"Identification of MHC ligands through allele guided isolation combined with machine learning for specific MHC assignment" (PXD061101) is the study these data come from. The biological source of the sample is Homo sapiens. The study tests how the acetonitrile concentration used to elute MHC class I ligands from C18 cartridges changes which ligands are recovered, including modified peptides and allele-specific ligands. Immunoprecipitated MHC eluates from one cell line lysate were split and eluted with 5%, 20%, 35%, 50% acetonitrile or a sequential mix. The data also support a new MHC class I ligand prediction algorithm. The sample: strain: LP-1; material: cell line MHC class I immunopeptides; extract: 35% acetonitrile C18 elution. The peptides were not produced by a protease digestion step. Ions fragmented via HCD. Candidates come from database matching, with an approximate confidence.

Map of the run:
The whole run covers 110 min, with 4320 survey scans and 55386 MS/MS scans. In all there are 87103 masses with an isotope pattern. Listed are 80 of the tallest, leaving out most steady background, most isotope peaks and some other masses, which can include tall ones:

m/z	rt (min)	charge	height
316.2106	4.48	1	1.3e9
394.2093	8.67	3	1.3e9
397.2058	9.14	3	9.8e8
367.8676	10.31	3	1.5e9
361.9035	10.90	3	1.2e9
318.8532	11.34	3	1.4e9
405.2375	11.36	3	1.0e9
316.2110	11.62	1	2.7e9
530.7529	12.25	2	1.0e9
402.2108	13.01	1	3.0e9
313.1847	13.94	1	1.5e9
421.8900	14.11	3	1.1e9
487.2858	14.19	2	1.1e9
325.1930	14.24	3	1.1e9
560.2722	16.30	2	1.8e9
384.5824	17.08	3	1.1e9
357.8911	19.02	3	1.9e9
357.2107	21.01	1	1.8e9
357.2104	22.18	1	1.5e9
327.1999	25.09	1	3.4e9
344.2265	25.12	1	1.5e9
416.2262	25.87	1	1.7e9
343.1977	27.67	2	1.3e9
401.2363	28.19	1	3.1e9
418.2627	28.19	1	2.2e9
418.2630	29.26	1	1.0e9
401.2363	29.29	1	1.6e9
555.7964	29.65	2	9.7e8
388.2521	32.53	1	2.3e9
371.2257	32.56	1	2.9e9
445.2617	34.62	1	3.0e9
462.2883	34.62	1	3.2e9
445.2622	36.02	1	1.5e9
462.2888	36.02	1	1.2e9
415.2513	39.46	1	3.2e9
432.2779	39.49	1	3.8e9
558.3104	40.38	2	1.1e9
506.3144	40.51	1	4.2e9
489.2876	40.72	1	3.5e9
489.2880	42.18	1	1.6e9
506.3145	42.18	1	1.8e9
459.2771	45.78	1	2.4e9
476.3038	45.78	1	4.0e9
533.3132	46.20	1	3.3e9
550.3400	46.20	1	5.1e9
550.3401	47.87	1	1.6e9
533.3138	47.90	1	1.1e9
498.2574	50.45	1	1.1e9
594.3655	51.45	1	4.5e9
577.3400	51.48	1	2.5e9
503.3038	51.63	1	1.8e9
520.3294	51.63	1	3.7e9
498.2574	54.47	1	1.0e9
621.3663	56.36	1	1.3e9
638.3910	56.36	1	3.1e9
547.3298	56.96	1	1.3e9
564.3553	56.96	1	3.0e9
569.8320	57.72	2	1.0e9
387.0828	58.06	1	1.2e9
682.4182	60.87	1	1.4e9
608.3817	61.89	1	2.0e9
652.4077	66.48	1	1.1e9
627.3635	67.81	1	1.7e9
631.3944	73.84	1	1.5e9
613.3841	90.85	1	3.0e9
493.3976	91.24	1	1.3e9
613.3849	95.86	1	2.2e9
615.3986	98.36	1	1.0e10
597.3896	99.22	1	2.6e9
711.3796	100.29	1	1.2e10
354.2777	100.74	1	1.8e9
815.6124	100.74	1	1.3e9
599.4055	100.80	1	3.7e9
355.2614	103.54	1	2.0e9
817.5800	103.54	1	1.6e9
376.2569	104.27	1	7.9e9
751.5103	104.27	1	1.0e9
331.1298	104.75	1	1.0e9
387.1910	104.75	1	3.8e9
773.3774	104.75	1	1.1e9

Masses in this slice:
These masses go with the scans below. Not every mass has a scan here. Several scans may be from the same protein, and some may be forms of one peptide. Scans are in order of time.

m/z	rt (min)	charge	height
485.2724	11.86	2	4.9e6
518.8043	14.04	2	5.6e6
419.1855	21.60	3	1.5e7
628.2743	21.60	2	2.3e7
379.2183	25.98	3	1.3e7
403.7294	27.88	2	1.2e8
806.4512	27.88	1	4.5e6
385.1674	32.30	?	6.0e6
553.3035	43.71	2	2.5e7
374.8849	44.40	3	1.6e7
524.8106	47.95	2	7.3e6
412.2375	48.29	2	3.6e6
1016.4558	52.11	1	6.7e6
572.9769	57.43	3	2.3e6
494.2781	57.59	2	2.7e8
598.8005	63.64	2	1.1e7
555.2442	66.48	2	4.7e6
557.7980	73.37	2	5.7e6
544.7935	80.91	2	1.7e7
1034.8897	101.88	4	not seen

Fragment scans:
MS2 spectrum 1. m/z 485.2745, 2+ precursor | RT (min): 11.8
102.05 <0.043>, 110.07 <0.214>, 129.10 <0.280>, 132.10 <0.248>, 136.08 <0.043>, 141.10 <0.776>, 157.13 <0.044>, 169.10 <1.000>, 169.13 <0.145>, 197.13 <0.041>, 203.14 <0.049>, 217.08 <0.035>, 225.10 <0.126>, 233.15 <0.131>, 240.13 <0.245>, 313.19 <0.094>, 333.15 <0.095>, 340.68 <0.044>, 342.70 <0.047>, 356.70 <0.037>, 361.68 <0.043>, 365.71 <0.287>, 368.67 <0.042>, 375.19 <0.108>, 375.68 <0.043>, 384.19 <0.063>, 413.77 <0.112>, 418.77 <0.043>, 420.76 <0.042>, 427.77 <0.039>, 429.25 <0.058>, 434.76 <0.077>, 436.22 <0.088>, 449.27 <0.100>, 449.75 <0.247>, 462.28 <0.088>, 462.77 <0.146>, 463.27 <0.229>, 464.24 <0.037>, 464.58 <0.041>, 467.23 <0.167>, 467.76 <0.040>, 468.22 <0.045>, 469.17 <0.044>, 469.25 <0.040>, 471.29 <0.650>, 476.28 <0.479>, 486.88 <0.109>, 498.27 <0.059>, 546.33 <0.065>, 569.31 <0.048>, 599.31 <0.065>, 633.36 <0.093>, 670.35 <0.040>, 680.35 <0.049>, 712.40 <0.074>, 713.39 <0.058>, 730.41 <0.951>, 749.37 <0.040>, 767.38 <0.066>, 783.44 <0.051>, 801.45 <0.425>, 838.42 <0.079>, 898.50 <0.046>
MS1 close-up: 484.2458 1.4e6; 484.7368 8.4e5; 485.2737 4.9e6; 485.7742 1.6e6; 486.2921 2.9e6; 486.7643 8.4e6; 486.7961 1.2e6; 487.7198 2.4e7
Top hit: APAPSKGQTL
Conf.: high
From: Uncharacterized protein C15orf39 (C15orf39, Q6ZRI6)
Marked peaks: y1 (132.10), a2 (141.10), b2 (169.10), y2 (233.15), b3 (240.13), internal-PSK (313.19), y7-H2O++ (356.70), y7++ (365.71), y9++ (449.75), internal-PSKGQ (498.27), y5 (546.33), internal-PSKGQT (599.31), y6 (633.36), y7-H2O (712.40), y7-NH3 (713.39), y7 (730.41), y8-H2O (783.44), y8 (801.45), y9 (898.50)

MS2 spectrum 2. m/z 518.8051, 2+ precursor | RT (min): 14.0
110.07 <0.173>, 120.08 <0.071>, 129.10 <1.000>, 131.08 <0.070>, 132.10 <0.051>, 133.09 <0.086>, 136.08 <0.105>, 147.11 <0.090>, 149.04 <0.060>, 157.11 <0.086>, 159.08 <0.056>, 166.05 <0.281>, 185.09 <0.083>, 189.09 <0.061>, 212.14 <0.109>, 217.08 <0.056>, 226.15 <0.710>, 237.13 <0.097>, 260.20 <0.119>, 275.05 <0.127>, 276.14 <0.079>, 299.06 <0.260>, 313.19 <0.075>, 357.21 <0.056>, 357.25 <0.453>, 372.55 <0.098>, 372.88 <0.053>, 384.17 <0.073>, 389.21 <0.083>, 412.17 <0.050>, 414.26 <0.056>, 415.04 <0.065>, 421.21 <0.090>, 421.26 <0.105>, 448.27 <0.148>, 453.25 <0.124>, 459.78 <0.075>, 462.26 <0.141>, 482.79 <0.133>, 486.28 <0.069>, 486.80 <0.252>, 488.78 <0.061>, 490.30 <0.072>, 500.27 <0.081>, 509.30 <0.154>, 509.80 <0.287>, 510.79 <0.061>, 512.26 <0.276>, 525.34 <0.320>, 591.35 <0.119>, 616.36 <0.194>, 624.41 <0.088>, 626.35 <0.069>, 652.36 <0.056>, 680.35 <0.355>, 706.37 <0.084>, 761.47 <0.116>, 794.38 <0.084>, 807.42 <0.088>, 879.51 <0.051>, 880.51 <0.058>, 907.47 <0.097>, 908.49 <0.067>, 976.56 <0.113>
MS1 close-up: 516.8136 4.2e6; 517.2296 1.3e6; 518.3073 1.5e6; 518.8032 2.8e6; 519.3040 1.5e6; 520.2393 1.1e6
Top hit: KM[Oxidation]HVPAPKL
Conf.: high
From: Ribosome biogenesis protein BOP1 (BOP1, Q14137)
Marked peaks: Imm-H (110.07), y1 (132.10), b2-CH4SO (212.14), y2 (260.20), b2 (276.14), y3 (357.25), internal-M[Oxidation]HV (384.17), b7++ (389.21), b4-CH4SO (448.27), b8++ (453.25), precursor-CH4SO++ (486.80), precursor-H2O++ (509.80), b4 (512.26), y5 (525.34), b6-CH4SO (616.36), y6 (624.41), a6 (652.36), b6 (680.35), y7 (761.47)

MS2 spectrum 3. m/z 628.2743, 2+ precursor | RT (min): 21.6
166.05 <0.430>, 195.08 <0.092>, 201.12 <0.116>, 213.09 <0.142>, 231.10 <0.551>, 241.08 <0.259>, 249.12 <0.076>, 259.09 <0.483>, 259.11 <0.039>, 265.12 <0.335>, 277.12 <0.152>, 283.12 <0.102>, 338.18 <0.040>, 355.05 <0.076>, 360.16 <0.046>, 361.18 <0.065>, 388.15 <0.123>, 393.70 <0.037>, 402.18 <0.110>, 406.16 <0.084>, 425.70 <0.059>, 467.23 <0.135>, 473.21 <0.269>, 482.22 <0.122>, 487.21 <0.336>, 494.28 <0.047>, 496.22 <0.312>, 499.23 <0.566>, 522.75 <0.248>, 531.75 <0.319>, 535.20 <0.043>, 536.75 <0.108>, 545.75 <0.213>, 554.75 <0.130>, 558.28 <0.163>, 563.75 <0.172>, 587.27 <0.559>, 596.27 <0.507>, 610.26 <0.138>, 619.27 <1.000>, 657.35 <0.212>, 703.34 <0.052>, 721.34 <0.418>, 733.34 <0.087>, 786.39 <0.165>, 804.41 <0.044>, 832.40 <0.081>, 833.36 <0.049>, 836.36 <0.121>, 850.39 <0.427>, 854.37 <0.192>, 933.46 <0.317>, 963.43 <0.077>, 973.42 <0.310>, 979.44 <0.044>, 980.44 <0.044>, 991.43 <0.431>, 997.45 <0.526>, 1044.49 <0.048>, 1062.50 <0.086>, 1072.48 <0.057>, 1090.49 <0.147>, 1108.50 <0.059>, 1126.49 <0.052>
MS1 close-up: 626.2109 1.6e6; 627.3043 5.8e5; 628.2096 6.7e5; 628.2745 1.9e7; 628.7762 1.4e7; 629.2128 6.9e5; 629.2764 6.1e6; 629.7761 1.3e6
Top hit: EEFEYRHVM[Oxidation]
Conf.: very high
From: Cyclin-dependent kinases regulatory subunit 1 (CKS1B, P61024)
Marked peaks: y1 (166.05), y2-CH4SO (201.12), a2 (231.10), b2-H2O (241.08), internal-EF-CO (249.12), b2 (259.09), internal-EF-H2O (259.11), y2 (265.12), internal-EF (277.12), y3-CH4SO (338.18), y5++ (361.18), b3-H2O (388.15), y6-CH4SO++ (393.70), y3 (402.18), b3 (406.16), y6++ (425.70), y7-CH4SO++ (467.23), b7-H2O++ (487.21), y4-CH4SO (494.28), b7++ (496.22), y7++ (499.23), y8-CH4SO++ (531.75), b4 (535.20), b8-H2O++ (536.75), b8++ (545.75), y8-H2O++ (554.75), y4 (558.28), y8++ (563.75), precursor-CH4SO++ (596.27), precursor-H2O++ (619.27), y5-CH4SO (657.35), y5 (721.34), y6-CH4SO (786.39), y6-NH3 (833.36), b6-H2O (836.36), y6 (850.39), b6 (854.37), y7-CH4SO (933.46), a7 (963.43), b7-H2O (973.42), y7-H2O (979.44), y7-NH3 (980.44), b7 (991.43), y7 (997.45), a8 (1062.50), b8-H2O (1072.48), b8 (1090.49), y8 (1126.49)

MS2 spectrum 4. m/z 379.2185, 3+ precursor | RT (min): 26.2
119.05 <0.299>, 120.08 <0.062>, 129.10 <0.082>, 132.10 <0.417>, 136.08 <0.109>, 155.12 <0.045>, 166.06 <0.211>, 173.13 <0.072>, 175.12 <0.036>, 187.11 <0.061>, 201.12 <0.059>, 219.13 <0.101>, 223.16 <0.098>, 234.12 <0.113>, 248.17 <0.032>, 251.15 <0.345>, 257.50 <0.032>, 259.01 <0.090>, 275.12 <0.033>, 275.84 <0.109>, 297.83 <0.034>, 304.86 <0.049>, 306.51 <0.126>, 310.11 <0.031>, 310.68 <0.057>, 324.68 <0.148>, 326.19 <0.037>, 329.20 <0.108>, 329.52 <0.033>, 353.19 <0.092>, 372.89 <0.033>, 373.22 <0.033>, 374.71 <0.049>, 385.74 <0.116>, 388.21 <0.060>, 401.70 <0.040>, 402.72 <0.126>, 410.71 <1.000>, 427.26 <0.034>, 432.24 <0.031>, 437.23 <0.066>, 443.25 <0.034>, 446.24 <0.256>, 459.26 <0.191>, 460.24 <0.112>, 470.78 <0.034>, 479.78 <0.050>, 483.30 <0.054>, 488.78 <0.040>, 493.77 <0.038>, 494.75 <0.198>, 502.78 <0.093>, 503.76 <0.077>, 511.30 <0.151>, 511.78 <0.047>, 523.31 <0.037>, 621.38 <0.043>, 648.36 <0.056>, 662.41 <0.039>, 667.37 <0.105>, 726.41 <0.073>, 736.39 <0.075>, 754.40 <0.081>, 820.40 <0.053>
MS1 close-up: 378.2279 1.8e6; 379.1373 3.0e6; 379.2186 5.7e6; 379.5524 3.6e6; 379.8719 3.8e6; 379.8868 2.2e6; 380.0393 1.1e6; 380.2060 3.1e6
Top hit: IHHIRLM[Oxidation]SL
Conf.: very high
From: Bombesin receptor-activated protein C6orf89 (C6orf89, Q6UWU4)
Marked peaks: y1 (132.10), y2-H2O (201.12), y2 (219.13), a2 (223.16), b2 (251.15), b5++ (329.20), b6++ (385.74), b3 (388.21), y7++ (443.25), b7++ (459.26), y8-CH4SO++ (479.78), b8-H2O++ (493.77), b8++ (502.78), y8++ (511.78)

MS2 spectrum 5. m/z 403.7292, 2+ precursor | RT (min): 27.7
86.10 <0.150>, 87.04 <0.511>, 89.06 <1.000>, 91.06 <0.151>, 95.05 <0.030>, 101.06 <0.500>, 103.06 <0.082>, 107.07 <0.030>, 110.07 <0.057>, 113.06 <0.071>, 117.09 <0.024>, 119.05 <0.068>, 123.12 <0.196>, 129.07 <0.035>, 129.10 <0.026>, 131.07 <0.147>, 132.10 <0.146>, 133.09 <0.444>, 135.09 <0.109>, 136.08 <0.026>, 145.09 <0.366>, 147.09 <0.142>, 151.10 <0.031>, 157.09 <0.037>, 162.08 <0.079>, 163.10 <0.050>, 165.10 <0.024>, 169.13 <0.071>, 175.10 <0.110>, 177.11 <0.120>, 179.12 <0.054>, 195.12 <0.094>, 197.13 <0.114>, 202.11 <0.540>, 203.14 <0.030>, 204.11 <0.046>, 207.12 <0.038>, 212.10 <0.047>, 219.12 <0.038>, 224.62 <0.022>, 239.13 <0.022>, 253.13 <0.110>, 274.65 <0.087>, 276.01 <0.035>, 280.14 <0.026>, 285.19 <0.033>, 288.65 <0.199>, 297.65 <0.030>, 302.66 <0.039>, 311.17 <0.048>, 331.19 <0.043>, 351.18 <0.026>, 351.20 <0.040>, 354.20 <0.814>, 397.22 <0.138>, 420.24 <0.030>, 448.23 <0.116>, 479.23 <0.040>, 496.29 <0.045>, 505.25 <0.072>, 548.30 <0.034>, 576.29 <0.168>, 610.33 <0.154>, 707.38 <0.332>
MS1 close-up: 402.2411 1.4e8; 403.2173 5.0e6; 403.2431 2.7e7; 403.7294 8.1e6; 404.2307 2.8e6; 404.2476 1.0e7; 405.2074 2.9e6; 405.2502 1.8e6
Top hit: VPNVHGAL
Conf.: very high
From: Polypyrimidine tract-binding protein 1 (PTBP1, P26599)
Marked peaks: Imm-L/I (86.10), Imm-H (110.07), y1 (132.10), a2 (169.13), b2-H2O (179.12), b2 (197.13), y2 (203.14), b6++ (302.66), b3 (311.17), internal-NVH (351.18), y7++ (354.20), y4 (397.22), internal-PNVH (448.23), y5 (496.29), internal-PNVHG (505.25), internal-PNVHGA (576.29), y6 (610.33), y7 (707.38)

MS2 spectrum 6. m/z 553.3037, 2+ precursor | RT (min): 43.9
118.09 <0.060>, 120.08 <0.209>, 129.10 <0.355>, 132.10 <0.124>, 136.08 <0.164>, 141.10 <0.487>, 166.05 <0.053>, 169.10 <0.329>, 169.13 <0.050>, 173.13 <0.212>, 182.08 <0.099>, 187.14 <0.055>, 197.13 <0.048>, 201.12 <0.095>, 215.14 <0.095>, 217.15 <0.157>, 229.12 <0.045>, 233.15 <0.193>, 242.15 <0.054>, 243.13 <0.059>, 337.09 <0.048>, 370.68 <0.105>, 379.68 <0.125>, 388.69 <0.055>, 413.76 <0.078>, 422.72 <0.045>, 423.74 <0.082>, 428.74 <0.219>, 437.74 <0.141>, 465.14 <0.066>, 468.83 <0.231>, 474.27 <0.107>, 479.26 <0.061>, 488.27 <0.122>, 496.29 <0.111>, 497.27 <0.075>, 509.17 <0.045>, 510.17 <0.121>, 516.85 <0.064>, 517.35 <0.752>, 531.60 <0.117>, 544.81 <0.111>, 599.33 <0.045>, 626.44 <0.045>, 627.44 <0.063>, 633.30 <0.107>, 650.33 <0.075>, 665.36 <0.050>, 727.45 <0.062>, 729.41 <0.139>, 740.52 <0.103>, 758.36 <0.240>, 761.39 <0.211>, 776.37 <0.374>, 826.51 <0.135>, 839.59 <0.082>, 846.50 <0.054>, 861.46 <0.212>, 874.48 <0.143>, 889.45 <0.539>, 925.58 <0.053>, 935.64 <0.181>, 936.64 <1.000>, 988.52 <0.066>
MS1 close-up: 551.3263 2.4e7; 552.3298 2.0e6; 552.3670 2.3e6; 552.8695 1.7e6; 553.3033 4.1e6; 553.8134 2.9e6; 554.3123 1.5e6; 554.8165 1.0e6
Top hit: NRYPASSLVV
Conf.: high
From: Transmembrane protein 59 (TMEM59, Q9BXS4)
Marked peaks: y1 (118.09), Imm-Y (136.08), y2 (217.15), b7-H2O++ (379.68), b7++ (388.69), b7-H2O (758.36), b7 (776.37), a8 (861.46), b8 (889.45), b9 (988.52)

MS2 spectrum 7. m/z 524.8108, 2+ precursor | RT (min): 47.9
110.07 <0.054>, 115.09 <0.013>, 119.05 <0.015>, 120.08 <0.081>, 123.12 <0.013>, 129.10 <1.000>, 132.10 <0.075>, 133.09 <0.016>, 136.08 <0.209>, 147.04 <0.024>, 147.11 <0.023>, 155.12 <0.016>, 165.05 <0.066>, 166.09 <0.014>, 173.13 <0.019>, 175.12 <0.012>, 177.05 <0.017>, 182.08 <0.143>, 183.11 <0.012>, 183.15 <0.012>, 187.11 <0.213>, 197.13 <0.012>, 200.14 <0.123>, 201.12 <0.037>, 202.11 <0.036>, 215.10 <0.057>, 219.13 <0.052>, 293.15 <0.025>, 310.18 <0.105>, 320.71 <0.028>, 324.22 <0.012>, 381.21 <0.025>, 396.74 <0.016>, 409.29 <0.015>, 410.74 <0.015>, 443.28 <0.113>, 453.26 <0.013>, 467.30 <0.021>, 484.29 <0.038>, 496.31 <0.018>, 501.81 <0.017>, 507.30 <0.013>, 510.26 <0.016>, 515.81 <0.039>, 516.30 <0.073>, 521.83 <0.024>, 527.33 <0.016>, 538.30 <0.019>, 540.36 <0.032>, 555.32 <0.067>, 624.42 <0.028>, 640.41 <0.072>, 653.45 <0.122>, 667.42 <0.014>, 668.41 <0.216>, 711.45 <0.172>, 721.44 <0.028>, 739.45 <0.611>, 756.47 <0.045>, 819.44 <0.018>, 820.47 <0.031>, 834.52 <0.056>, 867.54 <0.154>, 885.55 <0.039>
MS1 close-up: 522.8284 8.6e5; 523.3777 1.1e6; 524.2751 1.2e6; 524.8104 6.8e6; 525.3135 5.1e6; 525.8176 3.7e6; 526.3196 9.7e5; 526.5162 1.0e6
Top hit: DVIRALAKY
Conf.: very high
From: Ankyrin repeat domain-containing protein 45 (ANKRD45, Q5TZF3)
Marked peaks: Imm-Y (136.08), y1 (182.08), a2 (187.11), internal-AK (200.14), b2 (215.10), y2-NH3 (293.15), y2 (310.18), y3 (381.21), y8++ (467.30), b4 (484.29), precursor-H2O++ (515.81), precursor-NH3++ (516.30), a5 (527.33), b5-NH3 (538.30), b5 (555.32), a6 (640.41), b6 (668.41), a7 (711.45), y6 (721.44), b7 (739.45), y7 (834.52), b8 (867.54)

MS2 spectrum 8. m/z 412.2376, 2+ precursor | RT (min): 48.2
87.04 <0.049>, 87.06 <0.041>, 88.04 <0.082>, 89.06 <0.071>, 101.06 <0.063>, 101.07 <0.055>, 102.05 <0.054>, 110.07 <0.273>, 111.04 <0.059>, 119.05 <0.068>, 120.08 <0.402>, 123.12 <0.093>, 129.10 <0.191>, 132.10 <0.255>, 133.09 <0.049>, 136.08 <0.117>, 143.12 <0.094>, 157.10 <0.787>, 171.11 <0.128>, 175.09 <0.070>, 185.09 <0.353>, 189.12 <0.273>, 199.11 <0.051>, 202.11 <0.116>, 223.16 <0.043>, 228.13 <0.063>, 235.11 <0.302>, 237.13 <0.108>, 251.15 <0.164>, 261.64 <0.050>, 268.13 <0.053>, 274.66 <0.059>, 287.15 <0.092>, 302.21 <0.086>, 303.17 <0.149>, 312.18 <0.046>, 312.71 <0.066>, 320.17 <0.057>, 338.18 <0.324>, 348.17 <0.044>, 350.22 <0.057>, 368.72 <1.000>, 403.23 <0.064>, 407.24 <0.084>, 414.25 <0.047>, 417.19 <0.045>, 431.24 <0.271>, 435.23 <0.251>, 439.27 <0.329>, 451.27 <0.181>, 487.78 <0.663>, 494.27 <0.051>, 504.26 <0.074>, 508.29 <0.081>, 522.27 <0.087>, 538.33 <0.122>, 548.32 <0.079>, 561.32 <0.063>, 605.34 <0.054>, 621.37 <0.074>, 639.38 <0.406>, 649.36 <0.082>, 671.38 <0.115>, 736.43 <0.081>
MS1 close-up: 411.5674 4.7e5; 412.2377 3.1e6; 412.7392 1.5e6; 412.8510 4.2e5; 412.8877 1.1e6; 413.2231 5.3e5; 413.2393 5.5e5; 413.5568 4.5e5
Top hit: SPTVHLGL
Conf.: very high
From: MYND-type zinc finger-containing chromatin reader ZMYND8 (ZMYND8, Q9ULU4)
Marked peaks: Imm-H (110.07), y1 (132.10), a2 (157.10), y2-H2O (171.11), b2 (185.09), y2 (189.12), internal-PT (199.11), internal-HL-CO (223.16), internal-VH (237.13), internal-HL (251.15), b5++ (261.64), b3-H2O (268.13), y3 (302.21), internal-TVH-H2O (320.17), internal-TVH (338.18), internal-VHL (350.22), y7++ (368.72), precursor-H2O++ (403.23), internal-VHLG (407.24), internal-PTVH (435.23), y4 (439.27), internal-TVHL (451.27), a5 (494.27), b5-H2O (504.26), b5 (522.27), y5 (538.33), internal-PTVHL (548.32), internal-PTVHLG (605.34), y6-H2O (621.37), y6 (639.38), y7 (736.43)

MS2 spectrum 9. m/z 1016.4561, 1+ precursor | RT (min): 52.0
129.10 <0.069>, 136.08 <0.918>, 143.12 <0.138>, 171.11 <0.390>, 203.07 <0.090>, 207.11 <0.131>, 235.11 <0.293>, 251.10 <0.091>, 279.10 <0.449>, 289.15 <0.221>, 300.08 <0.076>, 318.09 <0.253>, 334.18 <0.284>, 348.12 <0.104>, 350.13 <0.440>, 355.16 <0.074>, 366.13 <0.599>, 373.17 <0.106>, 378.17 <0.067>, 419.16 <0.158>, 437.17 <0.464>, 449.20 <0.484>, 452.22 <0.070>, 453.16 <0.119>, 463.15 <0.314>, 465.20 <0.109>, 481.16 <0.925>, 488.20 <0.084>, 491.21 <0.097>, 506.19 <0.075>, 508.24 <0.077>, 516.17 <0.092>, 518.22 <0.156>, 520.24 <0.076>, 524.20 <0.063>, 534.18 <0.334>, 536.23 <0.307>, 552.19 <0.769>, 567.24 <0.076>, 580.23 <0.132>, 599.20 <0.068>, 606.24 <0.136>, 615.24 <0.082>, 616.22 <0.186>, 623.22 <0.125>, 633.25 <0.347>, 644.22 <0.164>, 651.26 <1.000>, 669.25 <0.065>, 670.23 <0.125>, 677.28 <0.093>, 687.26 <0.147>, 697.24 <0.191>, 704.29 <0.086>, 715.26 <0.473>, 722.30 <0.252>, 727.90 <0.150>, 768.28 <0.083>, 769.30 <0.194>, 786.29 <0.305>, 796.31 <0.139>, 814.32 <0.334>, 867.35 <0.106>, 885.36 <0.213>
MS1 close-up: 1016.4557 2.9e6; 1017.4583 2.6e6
Top hit: VAYDSDYAL
Conf.: very high
From: Constitutive coactivator of PPAR-gamma-like protein 1 (FAM120A, Q9NZB2)
Marked peaks: Imm-Y (136.08), a2 (143.12), b2 (171.11), internal-DSD-H2O (300.08), internal-DSD (318.09), b3 (334.18), internal-YDS-H2O (348.12), internal-AYD (350.13), internal-YDS (366.13), internal-AYDS (437.17), b4 (449.20), internal-YDSD (481.16), a5 (508.24), b5-H2O (518.22), b5 (536.23), b6-H2O (633.25), b6 (651.26), b7-H2O (796.31), b7 (814.32), b8-H2O (867.35), b8 (885.36)

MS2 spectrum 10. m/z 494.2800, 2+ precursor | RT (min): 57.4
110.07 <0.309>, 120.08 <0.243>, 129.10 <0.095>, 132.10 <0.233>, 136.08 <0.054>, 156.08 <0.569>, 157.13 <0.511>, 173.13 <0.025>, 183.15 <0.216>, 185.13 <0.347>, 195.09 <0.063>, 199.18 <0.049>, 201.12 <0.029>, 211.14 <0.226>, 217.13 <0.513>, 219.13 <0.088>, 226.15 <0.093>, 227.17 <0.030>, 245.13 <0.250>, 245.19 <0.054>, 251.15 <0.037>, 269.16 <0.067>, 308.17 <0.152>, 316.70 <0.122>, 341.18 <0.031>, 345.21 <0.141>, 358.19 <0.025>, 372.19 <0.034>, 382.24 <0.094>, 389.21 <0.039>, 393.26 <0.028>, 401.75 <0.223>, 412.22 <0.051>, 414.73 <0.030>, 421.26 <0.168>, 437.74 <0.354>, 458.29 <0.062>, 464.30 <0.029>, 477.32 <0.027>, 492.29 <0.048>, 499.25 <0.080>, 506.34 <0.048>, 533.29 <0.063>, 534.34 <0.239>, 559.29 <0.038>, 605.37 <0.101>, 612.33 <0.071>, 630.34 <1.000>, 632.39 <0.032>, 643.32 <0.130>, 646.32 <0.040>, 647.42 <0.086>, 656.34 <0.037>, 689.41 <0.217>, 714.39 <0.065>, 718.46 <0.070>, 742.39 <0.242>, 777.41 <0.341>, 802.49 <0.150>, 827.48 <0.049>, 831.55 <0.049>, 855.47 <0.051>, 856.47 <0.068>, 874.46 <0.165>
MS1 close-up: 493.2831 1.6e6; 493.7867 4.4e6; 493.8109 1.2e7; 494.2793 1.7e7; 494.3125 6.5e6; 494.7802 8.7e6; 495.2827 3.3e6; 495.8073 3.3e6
Top hit: LPFPKDASL
Conf.: very high
From: Bombesin receptor-activated protein C6orf89 (C6orf89, Q6UWU4)
Marked peaks: Imm-F (120.08), y1 (132.10), a2 (183.15), y2-H2O (201.12), b2 (211.14), y2 (219.13), b6-NH3++ (341.18), y7++ (389.21), internal-PKDA (412.22), y8++ (437.74), internal-PKDAS (499.25), y5 (533.29), y6-H2O (612.33), y6 (630.34), internal-PFPKDA (656.34), y7 (777.41), b8 (856.47), y8 (874.46)

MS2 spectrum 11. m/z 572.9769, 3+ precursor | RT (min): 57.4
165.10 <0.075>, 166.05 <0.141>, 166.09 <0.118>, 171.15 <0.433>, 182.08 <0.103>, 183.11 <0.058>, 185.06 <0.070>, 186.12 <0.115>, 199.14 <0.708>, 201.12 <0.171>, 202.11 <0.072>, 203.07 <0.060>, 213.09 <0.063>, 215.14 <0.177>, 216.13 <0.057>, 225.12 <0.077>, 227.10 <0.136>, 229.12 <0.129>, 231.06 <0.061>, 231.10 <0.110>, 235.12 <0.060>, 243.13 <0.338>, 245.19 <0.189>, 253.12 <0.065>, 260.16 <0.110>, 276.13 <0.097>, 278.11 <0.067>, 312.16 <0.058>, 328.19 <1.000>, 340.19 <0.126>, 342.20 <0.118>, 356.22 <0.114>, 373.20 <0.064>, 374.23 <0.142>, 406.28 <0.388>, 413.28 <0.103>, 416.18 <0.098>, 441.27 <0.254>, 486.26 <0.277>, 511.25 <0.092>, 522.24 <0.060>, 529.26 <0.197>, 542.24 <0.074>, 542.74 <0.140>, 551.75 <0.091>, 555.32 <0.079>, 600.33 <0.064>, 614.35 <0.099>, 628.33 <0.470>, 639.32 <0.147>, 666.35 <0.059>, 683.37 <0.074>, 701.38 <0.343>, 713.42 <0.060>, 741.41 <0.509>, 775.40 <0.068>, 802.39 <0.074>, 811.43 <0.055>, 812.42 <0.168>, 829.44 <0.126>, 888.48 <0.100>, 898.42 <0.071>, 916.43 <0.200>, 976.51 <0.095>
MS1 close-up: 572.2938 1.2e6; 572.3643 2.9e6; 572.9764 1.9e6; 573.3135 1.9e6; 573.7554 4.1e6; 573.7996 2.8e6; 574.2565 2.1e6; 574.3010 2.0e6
Top hit: DDGKIVIFQSKPEIQ
Conf.: very high
From: Transmembrane protein 59 (TMEM59, Q9BXS4)
Marked peaks: a2 (203.07), b2 (231.06), y2-NH3 (243.13), y2 (260.16), internal-PEI (340.19), b4 (416.18), y4 (486.26), b5-H2O (511.25), b5 (529.26), a6 (600.33), y5 (614.35), b6 (628.33), y6-H2O (683.37), y6 (701.38), a7 (713.42), b7 (741.41), y7-H2O (811.43), y7-NH3 (812.42), y7 (829.44), b8 (888.48), y8 (976.51)

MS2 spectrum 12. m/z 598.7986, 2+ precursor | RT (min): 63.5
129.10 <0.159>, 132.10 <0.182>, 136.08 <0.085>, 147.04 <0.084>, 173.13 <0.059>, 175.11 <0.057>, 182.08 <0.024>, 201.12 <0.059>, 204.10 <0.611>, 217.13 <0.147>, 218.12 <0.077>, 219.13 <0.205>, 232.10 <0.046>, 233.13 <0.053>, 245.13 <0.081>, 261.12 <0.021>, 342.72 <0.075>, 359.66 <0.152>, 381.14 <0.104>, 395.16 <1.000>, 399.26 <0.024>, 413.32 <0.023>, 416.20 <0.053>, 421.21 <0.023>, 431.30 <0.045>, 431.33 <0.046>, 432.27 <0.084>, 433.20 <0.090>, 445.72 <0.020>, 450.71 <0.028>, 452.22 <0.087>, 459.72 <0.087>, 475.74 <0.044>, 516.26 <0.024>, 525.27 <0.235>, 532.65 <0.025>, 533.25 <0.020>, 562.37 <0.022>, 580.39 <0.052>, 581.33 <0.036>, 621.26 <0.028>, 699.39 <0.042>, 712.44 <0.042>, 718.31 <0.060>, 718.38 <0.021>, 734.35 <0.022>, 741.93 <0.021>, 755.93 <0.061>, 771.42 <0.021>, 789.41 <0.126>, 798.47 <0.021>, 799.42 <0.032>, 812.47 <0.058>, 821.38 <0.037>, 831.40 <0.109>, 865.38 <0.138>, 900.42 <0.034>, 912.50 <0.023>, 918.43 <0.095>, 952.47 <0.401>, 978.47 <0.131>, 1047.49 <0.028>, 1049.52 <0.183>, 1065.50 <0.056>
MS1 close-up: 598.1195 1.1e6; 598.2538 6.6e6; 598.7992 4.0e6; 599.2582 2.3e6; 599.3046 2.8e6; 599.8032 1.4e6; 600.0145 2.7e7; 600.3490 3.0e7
Top hit: FPYARDDLSL
Conf.: very high
From: Uncharacterized protein C15orf39 (C15orf39, Q6ZRI6)
Marked peaks: y1 (132.10), Imm-Y (136.08), y2-H2O (201.12), a2 (217.13), y2 (219.13), b2 (245.13), b7++ (433.20), y9-H2O++ (516.26), y9++ (525.27), b9++ (533.25), y7 (789.41), b7 (865.38), y8 (952.47), b8 (978.47), b9-H2O (1047.49), y9 (1049.52), b9 (1065.50)

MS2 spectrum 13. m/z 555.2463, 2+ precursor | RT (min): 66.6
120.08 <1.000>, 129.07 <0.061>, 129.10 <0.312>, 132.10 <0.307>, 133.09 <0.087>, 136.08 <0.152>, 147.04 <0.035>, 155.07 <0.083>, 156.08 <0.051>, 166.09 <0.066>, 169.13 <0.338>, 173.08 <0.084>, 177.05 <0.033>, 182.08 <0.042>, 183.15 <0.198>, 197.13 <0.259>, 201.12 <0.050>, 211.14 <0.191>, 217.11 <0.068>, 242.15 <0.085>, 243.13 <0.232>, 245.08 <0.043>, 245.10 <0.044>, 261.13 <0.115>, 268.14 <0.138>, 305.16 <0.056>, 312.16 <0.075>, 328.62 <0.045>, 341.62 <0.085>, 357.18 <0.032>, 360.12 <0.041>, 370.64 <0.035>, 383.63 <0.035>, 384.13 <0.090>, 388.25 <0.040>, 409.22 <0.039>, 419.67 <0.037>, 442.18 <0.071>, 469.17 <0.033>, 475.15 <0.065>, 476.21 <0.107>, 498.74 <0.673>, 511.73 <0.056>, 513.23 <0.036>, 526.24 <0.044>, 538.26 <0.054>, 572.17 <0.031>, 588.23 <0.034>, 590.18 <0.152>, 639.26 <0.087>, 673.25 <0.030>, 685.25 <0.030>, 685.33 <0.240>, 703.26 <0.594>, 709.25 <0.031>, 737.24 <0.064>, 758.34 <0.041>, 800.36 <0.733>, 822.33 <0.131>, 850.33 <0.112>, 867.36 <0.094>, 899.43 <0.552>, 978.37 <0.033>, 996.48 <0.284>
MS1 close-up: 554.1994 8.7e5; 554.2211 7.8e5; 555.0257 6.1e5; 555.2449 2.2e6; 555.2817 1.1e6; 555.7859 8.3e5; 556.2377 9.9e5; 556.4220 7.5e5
Top hit: IPM[Oxidation]DDDFQL
Conf.: very high
From: Hypoxia-inducible factor 1-alpha (HIF1A, Q16665)
Marked peaks: Imm-F (120.08), y1 (132.10), a2 (183.15), b2 (211.14), y2-H2O (242.15), y2-NH3 (243.13), internal-PM[Oxidation]D (360.12), internal-PM[Oxidation]DD (475.15), b5 (588.23), internal-PM[Oxidation]DDD (590.18), b6-CH4SO (639.26), b6-H2O (685.25), b6 (703.26), internal-PM[Oxidation]DDDF (737.24), a7 (822.33), b7 (850.33)

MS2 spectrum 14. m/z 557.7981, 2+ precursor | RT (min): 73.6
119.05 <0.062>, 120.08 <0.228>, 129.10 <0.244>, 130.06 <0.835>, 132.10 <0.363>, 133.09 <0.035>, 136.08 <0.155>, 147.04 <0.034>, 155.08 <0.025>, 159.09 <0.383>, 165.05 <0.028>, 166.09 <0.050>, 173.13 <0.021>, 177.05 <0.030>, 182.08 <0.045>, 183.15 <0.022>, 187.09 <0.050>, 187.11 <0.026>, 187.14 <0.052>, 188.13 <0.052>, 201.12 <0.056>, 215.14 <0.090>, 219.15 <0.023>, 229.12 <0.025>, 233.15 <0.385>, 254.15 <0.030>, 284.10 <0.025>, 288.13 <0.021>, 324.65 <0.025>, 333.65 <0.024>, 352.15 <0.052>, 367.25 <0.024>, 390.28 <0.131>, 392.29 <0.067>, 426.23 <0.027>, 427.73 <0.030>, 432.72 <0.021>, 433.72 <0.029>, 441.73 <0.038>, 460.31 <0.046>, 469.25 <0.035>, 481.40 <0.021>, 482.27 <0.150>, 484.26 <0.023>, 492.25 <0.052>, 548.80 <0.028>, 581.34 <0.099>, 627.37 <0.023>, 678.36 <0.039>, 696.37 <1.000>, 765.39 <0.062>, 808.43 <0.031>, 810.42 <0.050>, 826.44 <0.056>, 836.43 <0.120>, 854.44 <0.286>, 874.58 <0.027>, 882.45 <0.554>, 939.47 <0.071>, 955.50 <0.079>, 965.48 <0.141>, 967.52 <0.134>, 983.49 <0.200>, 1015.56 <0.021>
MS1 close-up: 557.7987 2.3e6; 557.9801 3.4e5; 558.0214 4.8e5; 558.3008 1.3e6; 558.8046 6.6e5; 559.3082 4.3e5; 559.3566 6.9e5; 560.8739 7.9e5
Top hit: RPLDVDWTL
Conf.: very high
From: Uncharacterized protein C15orf39 (C15orf39, Q6ZRI6)
Marked peaks: y1 (132.10), Imm-W (159.09), internal-LD-CO (201.12), y2-H2O (215.14), internal-LD (229.12), y2 (233.15), internal-WT (288.13), b3 (367.25), b7-H2O++ (432.72), b7++ (441.73), b4 (482.27), b8++ (492.25), b5 (581.34), b6-H2O (678.36), b6 (696.37), b7 (882.45), a8 (955.50), b8-H2O (965.48), b8 (983.49)

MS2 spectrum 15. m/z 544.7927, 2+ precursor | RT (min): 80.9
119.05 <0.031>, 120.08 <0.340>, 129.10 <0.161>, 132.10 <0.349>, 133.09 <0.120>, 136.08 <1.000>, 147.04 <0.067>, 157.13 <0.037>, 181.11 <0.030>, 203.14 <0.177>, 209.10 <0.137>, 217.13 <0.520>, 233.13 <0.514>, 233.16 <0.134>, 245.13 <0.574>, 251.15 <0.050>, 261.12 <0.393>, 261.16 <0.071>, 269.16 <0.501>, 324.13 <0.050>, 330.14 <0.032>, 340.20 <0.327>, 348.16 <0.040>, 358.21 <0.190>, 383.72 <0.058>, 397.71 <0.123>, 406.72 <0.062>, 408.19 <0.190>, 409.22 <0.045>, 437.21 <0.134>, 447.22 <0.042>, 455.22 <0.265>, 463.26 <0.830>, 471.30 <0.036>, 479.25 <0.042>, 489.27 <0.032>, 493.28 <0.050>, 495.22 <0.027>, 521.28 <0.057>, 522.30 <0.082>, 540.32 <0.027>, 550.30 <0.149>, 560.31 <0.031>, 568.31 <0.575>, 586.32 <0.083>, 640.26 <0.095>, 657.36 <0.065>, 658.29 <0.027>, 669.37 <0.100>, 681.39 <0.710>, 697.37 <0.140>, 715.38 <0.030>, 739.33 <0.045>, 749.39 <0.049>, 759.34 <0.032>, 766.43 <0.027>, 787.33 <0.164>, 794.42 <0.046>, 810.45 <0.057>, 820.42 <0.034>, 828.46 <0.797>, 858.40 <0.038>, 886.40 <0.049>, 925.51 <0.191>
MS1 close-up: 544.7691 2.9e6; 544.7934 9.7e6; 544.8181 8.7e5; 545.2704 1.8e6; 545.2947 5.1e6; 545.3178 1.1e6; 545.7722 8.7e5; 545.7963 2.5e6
Top hit: YPFIIDAHL
Conf.: very high
From: Testis-expressed protein 10 (TEX10, Q9NXF1)
Marked peaks: Imm-F (120.08), y1 (132.10), Imm-Y (136.08), internal-AH-CO (181.11), internal-AH (209.10), internal-PF-CO (217.13), a2 (233.13), internal-FI-CO (233.16), internal-PF (245.13), y2-H2O (251.15), b2 (261.12), internal-FI (261.16), y2 (269.16), internal-DAH (324.13), y3 (340.20), internal-PFI (358.21), b3 (408.19), y4-H2O (437.21), y4 (455.22), y8++ (463.26), internal-PFII (471.30), b8++ (479.25), internal-FIID (489.27), a4 (493.28), b4 (521.28), y5-H2O (550.30), y5 (568.31), internal-PFIID (586.32), internal-PFIIDA (657.36), y6 (681.39), b6 (749.39), y7-H2O (810.45), b7 (820.42), y7 (828.46), y8 (925.51)

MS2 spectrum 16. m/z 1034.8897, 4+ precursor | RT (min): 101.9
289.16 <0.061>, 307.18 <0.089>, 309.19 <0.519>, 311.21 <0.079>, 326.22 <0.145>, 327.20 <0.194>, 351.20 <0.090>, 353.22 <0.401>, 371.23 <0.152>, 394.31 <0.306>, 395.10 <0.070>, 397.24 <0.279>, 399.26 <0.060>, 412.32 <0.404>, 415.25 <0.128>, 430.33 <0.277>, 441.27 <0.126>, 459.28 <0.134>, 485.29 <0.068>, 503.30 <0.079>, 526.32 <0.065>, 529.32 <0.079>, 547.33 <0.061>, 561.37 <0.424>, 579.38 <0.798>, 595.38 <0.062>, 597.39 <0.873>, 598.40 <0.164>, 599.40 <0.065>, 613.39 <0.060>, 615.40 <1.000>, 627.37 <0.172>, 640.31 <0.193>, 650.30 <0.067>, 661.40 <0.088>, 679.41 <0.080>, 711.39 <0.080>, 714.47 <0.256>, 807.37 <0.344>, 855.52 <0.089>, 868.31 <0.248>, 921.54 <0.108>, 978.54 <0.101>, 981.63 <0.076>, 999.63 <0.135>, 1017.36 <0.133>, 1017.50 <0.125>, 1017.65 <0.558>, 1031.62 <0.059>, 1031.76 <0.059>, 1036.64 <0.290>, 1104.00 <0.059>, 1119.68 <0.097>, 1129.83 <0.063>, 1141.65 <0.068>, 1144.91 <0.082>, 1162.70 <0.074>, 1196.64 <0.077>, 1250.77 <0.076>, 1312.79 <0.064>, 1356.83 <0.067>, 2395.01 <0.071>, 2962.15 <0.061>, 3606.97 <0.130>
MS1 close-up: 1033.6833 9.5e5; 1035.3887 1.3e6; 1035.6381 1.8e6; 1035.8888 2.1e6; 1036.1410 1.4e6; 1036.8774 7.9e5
Top hit: unknown

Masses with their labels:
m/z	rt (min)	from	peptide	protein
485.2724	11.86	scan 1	APAPSKGQTL	C15orf39
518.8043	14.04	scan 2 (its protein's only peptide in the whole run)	KM[Oxidation]HVPAPKL	BOP1 (rests on one peptide)
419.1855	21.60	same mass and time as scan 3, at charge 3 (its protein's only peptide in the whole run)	EEFEYRHVM[Oxidation]	CKS1B (rests on one peptide)
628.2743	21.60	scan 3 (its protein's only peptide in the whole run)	EEFEYRHVM[Oxidation]	CKS1B (rests on one peptide)
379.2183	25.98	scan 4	IHHIRLM[Oxidation]SL	C6orf89
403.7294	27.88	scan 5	VPNVHGAL	PTBP1
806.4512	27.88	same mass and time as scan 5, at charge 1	VPNVHGAL	PTBP1
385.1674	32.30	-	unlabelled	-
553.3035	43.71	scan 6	NRYPASSLVV	TMEM59
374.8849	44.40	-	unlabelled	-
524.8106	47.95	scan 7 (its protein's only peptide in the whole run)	DVIRALAKY	ANKRD45 (rests on one peptide)
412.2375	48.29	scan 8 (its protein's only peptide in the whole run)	SPTVHLGL	ZMYND8 (rests on one peptide)
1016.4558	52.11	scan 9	VAYDSDYAL	FAM120A
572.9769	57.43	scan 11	DDGKIVIFQSKPEIQ	TMEM59
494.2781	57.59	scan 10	LPFPKDASL	C6orf89
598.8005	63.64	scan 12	FPYARDDLSL	C15orf39
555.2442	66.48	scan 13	IPM[Oxidation]DDDFQL	HIF1A
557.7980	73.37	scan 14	RPLDVDWTL	C15orf39
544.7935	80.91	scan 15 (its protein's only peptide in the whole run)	YPFIIDAHL	TEX10 (rests on one peptide)
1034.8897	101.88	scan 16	unlabelled	-

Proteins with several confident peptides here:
- Scans 1, 12 and 14: 3 peptides of Uncharacterized protein C15orf39 (C15orf39, Q6ZRI6). These scans cover residues 153-161, 177-186 and 378-387 of its 1047 residues.
- Scans 4 and 10: 2 peptides of Bombesin receptor-activated protein C6orf89 (C6orf89, Q6UWU4). These scans cover residues 101-109 and 252-260 of its 347 residues.
- Scans 6 and 11: 2 peptides of Transmembrane protein 59 (TMEM59, Q9BXS4). These scans cover residues 173-187 and 289-298 of its 323 residues.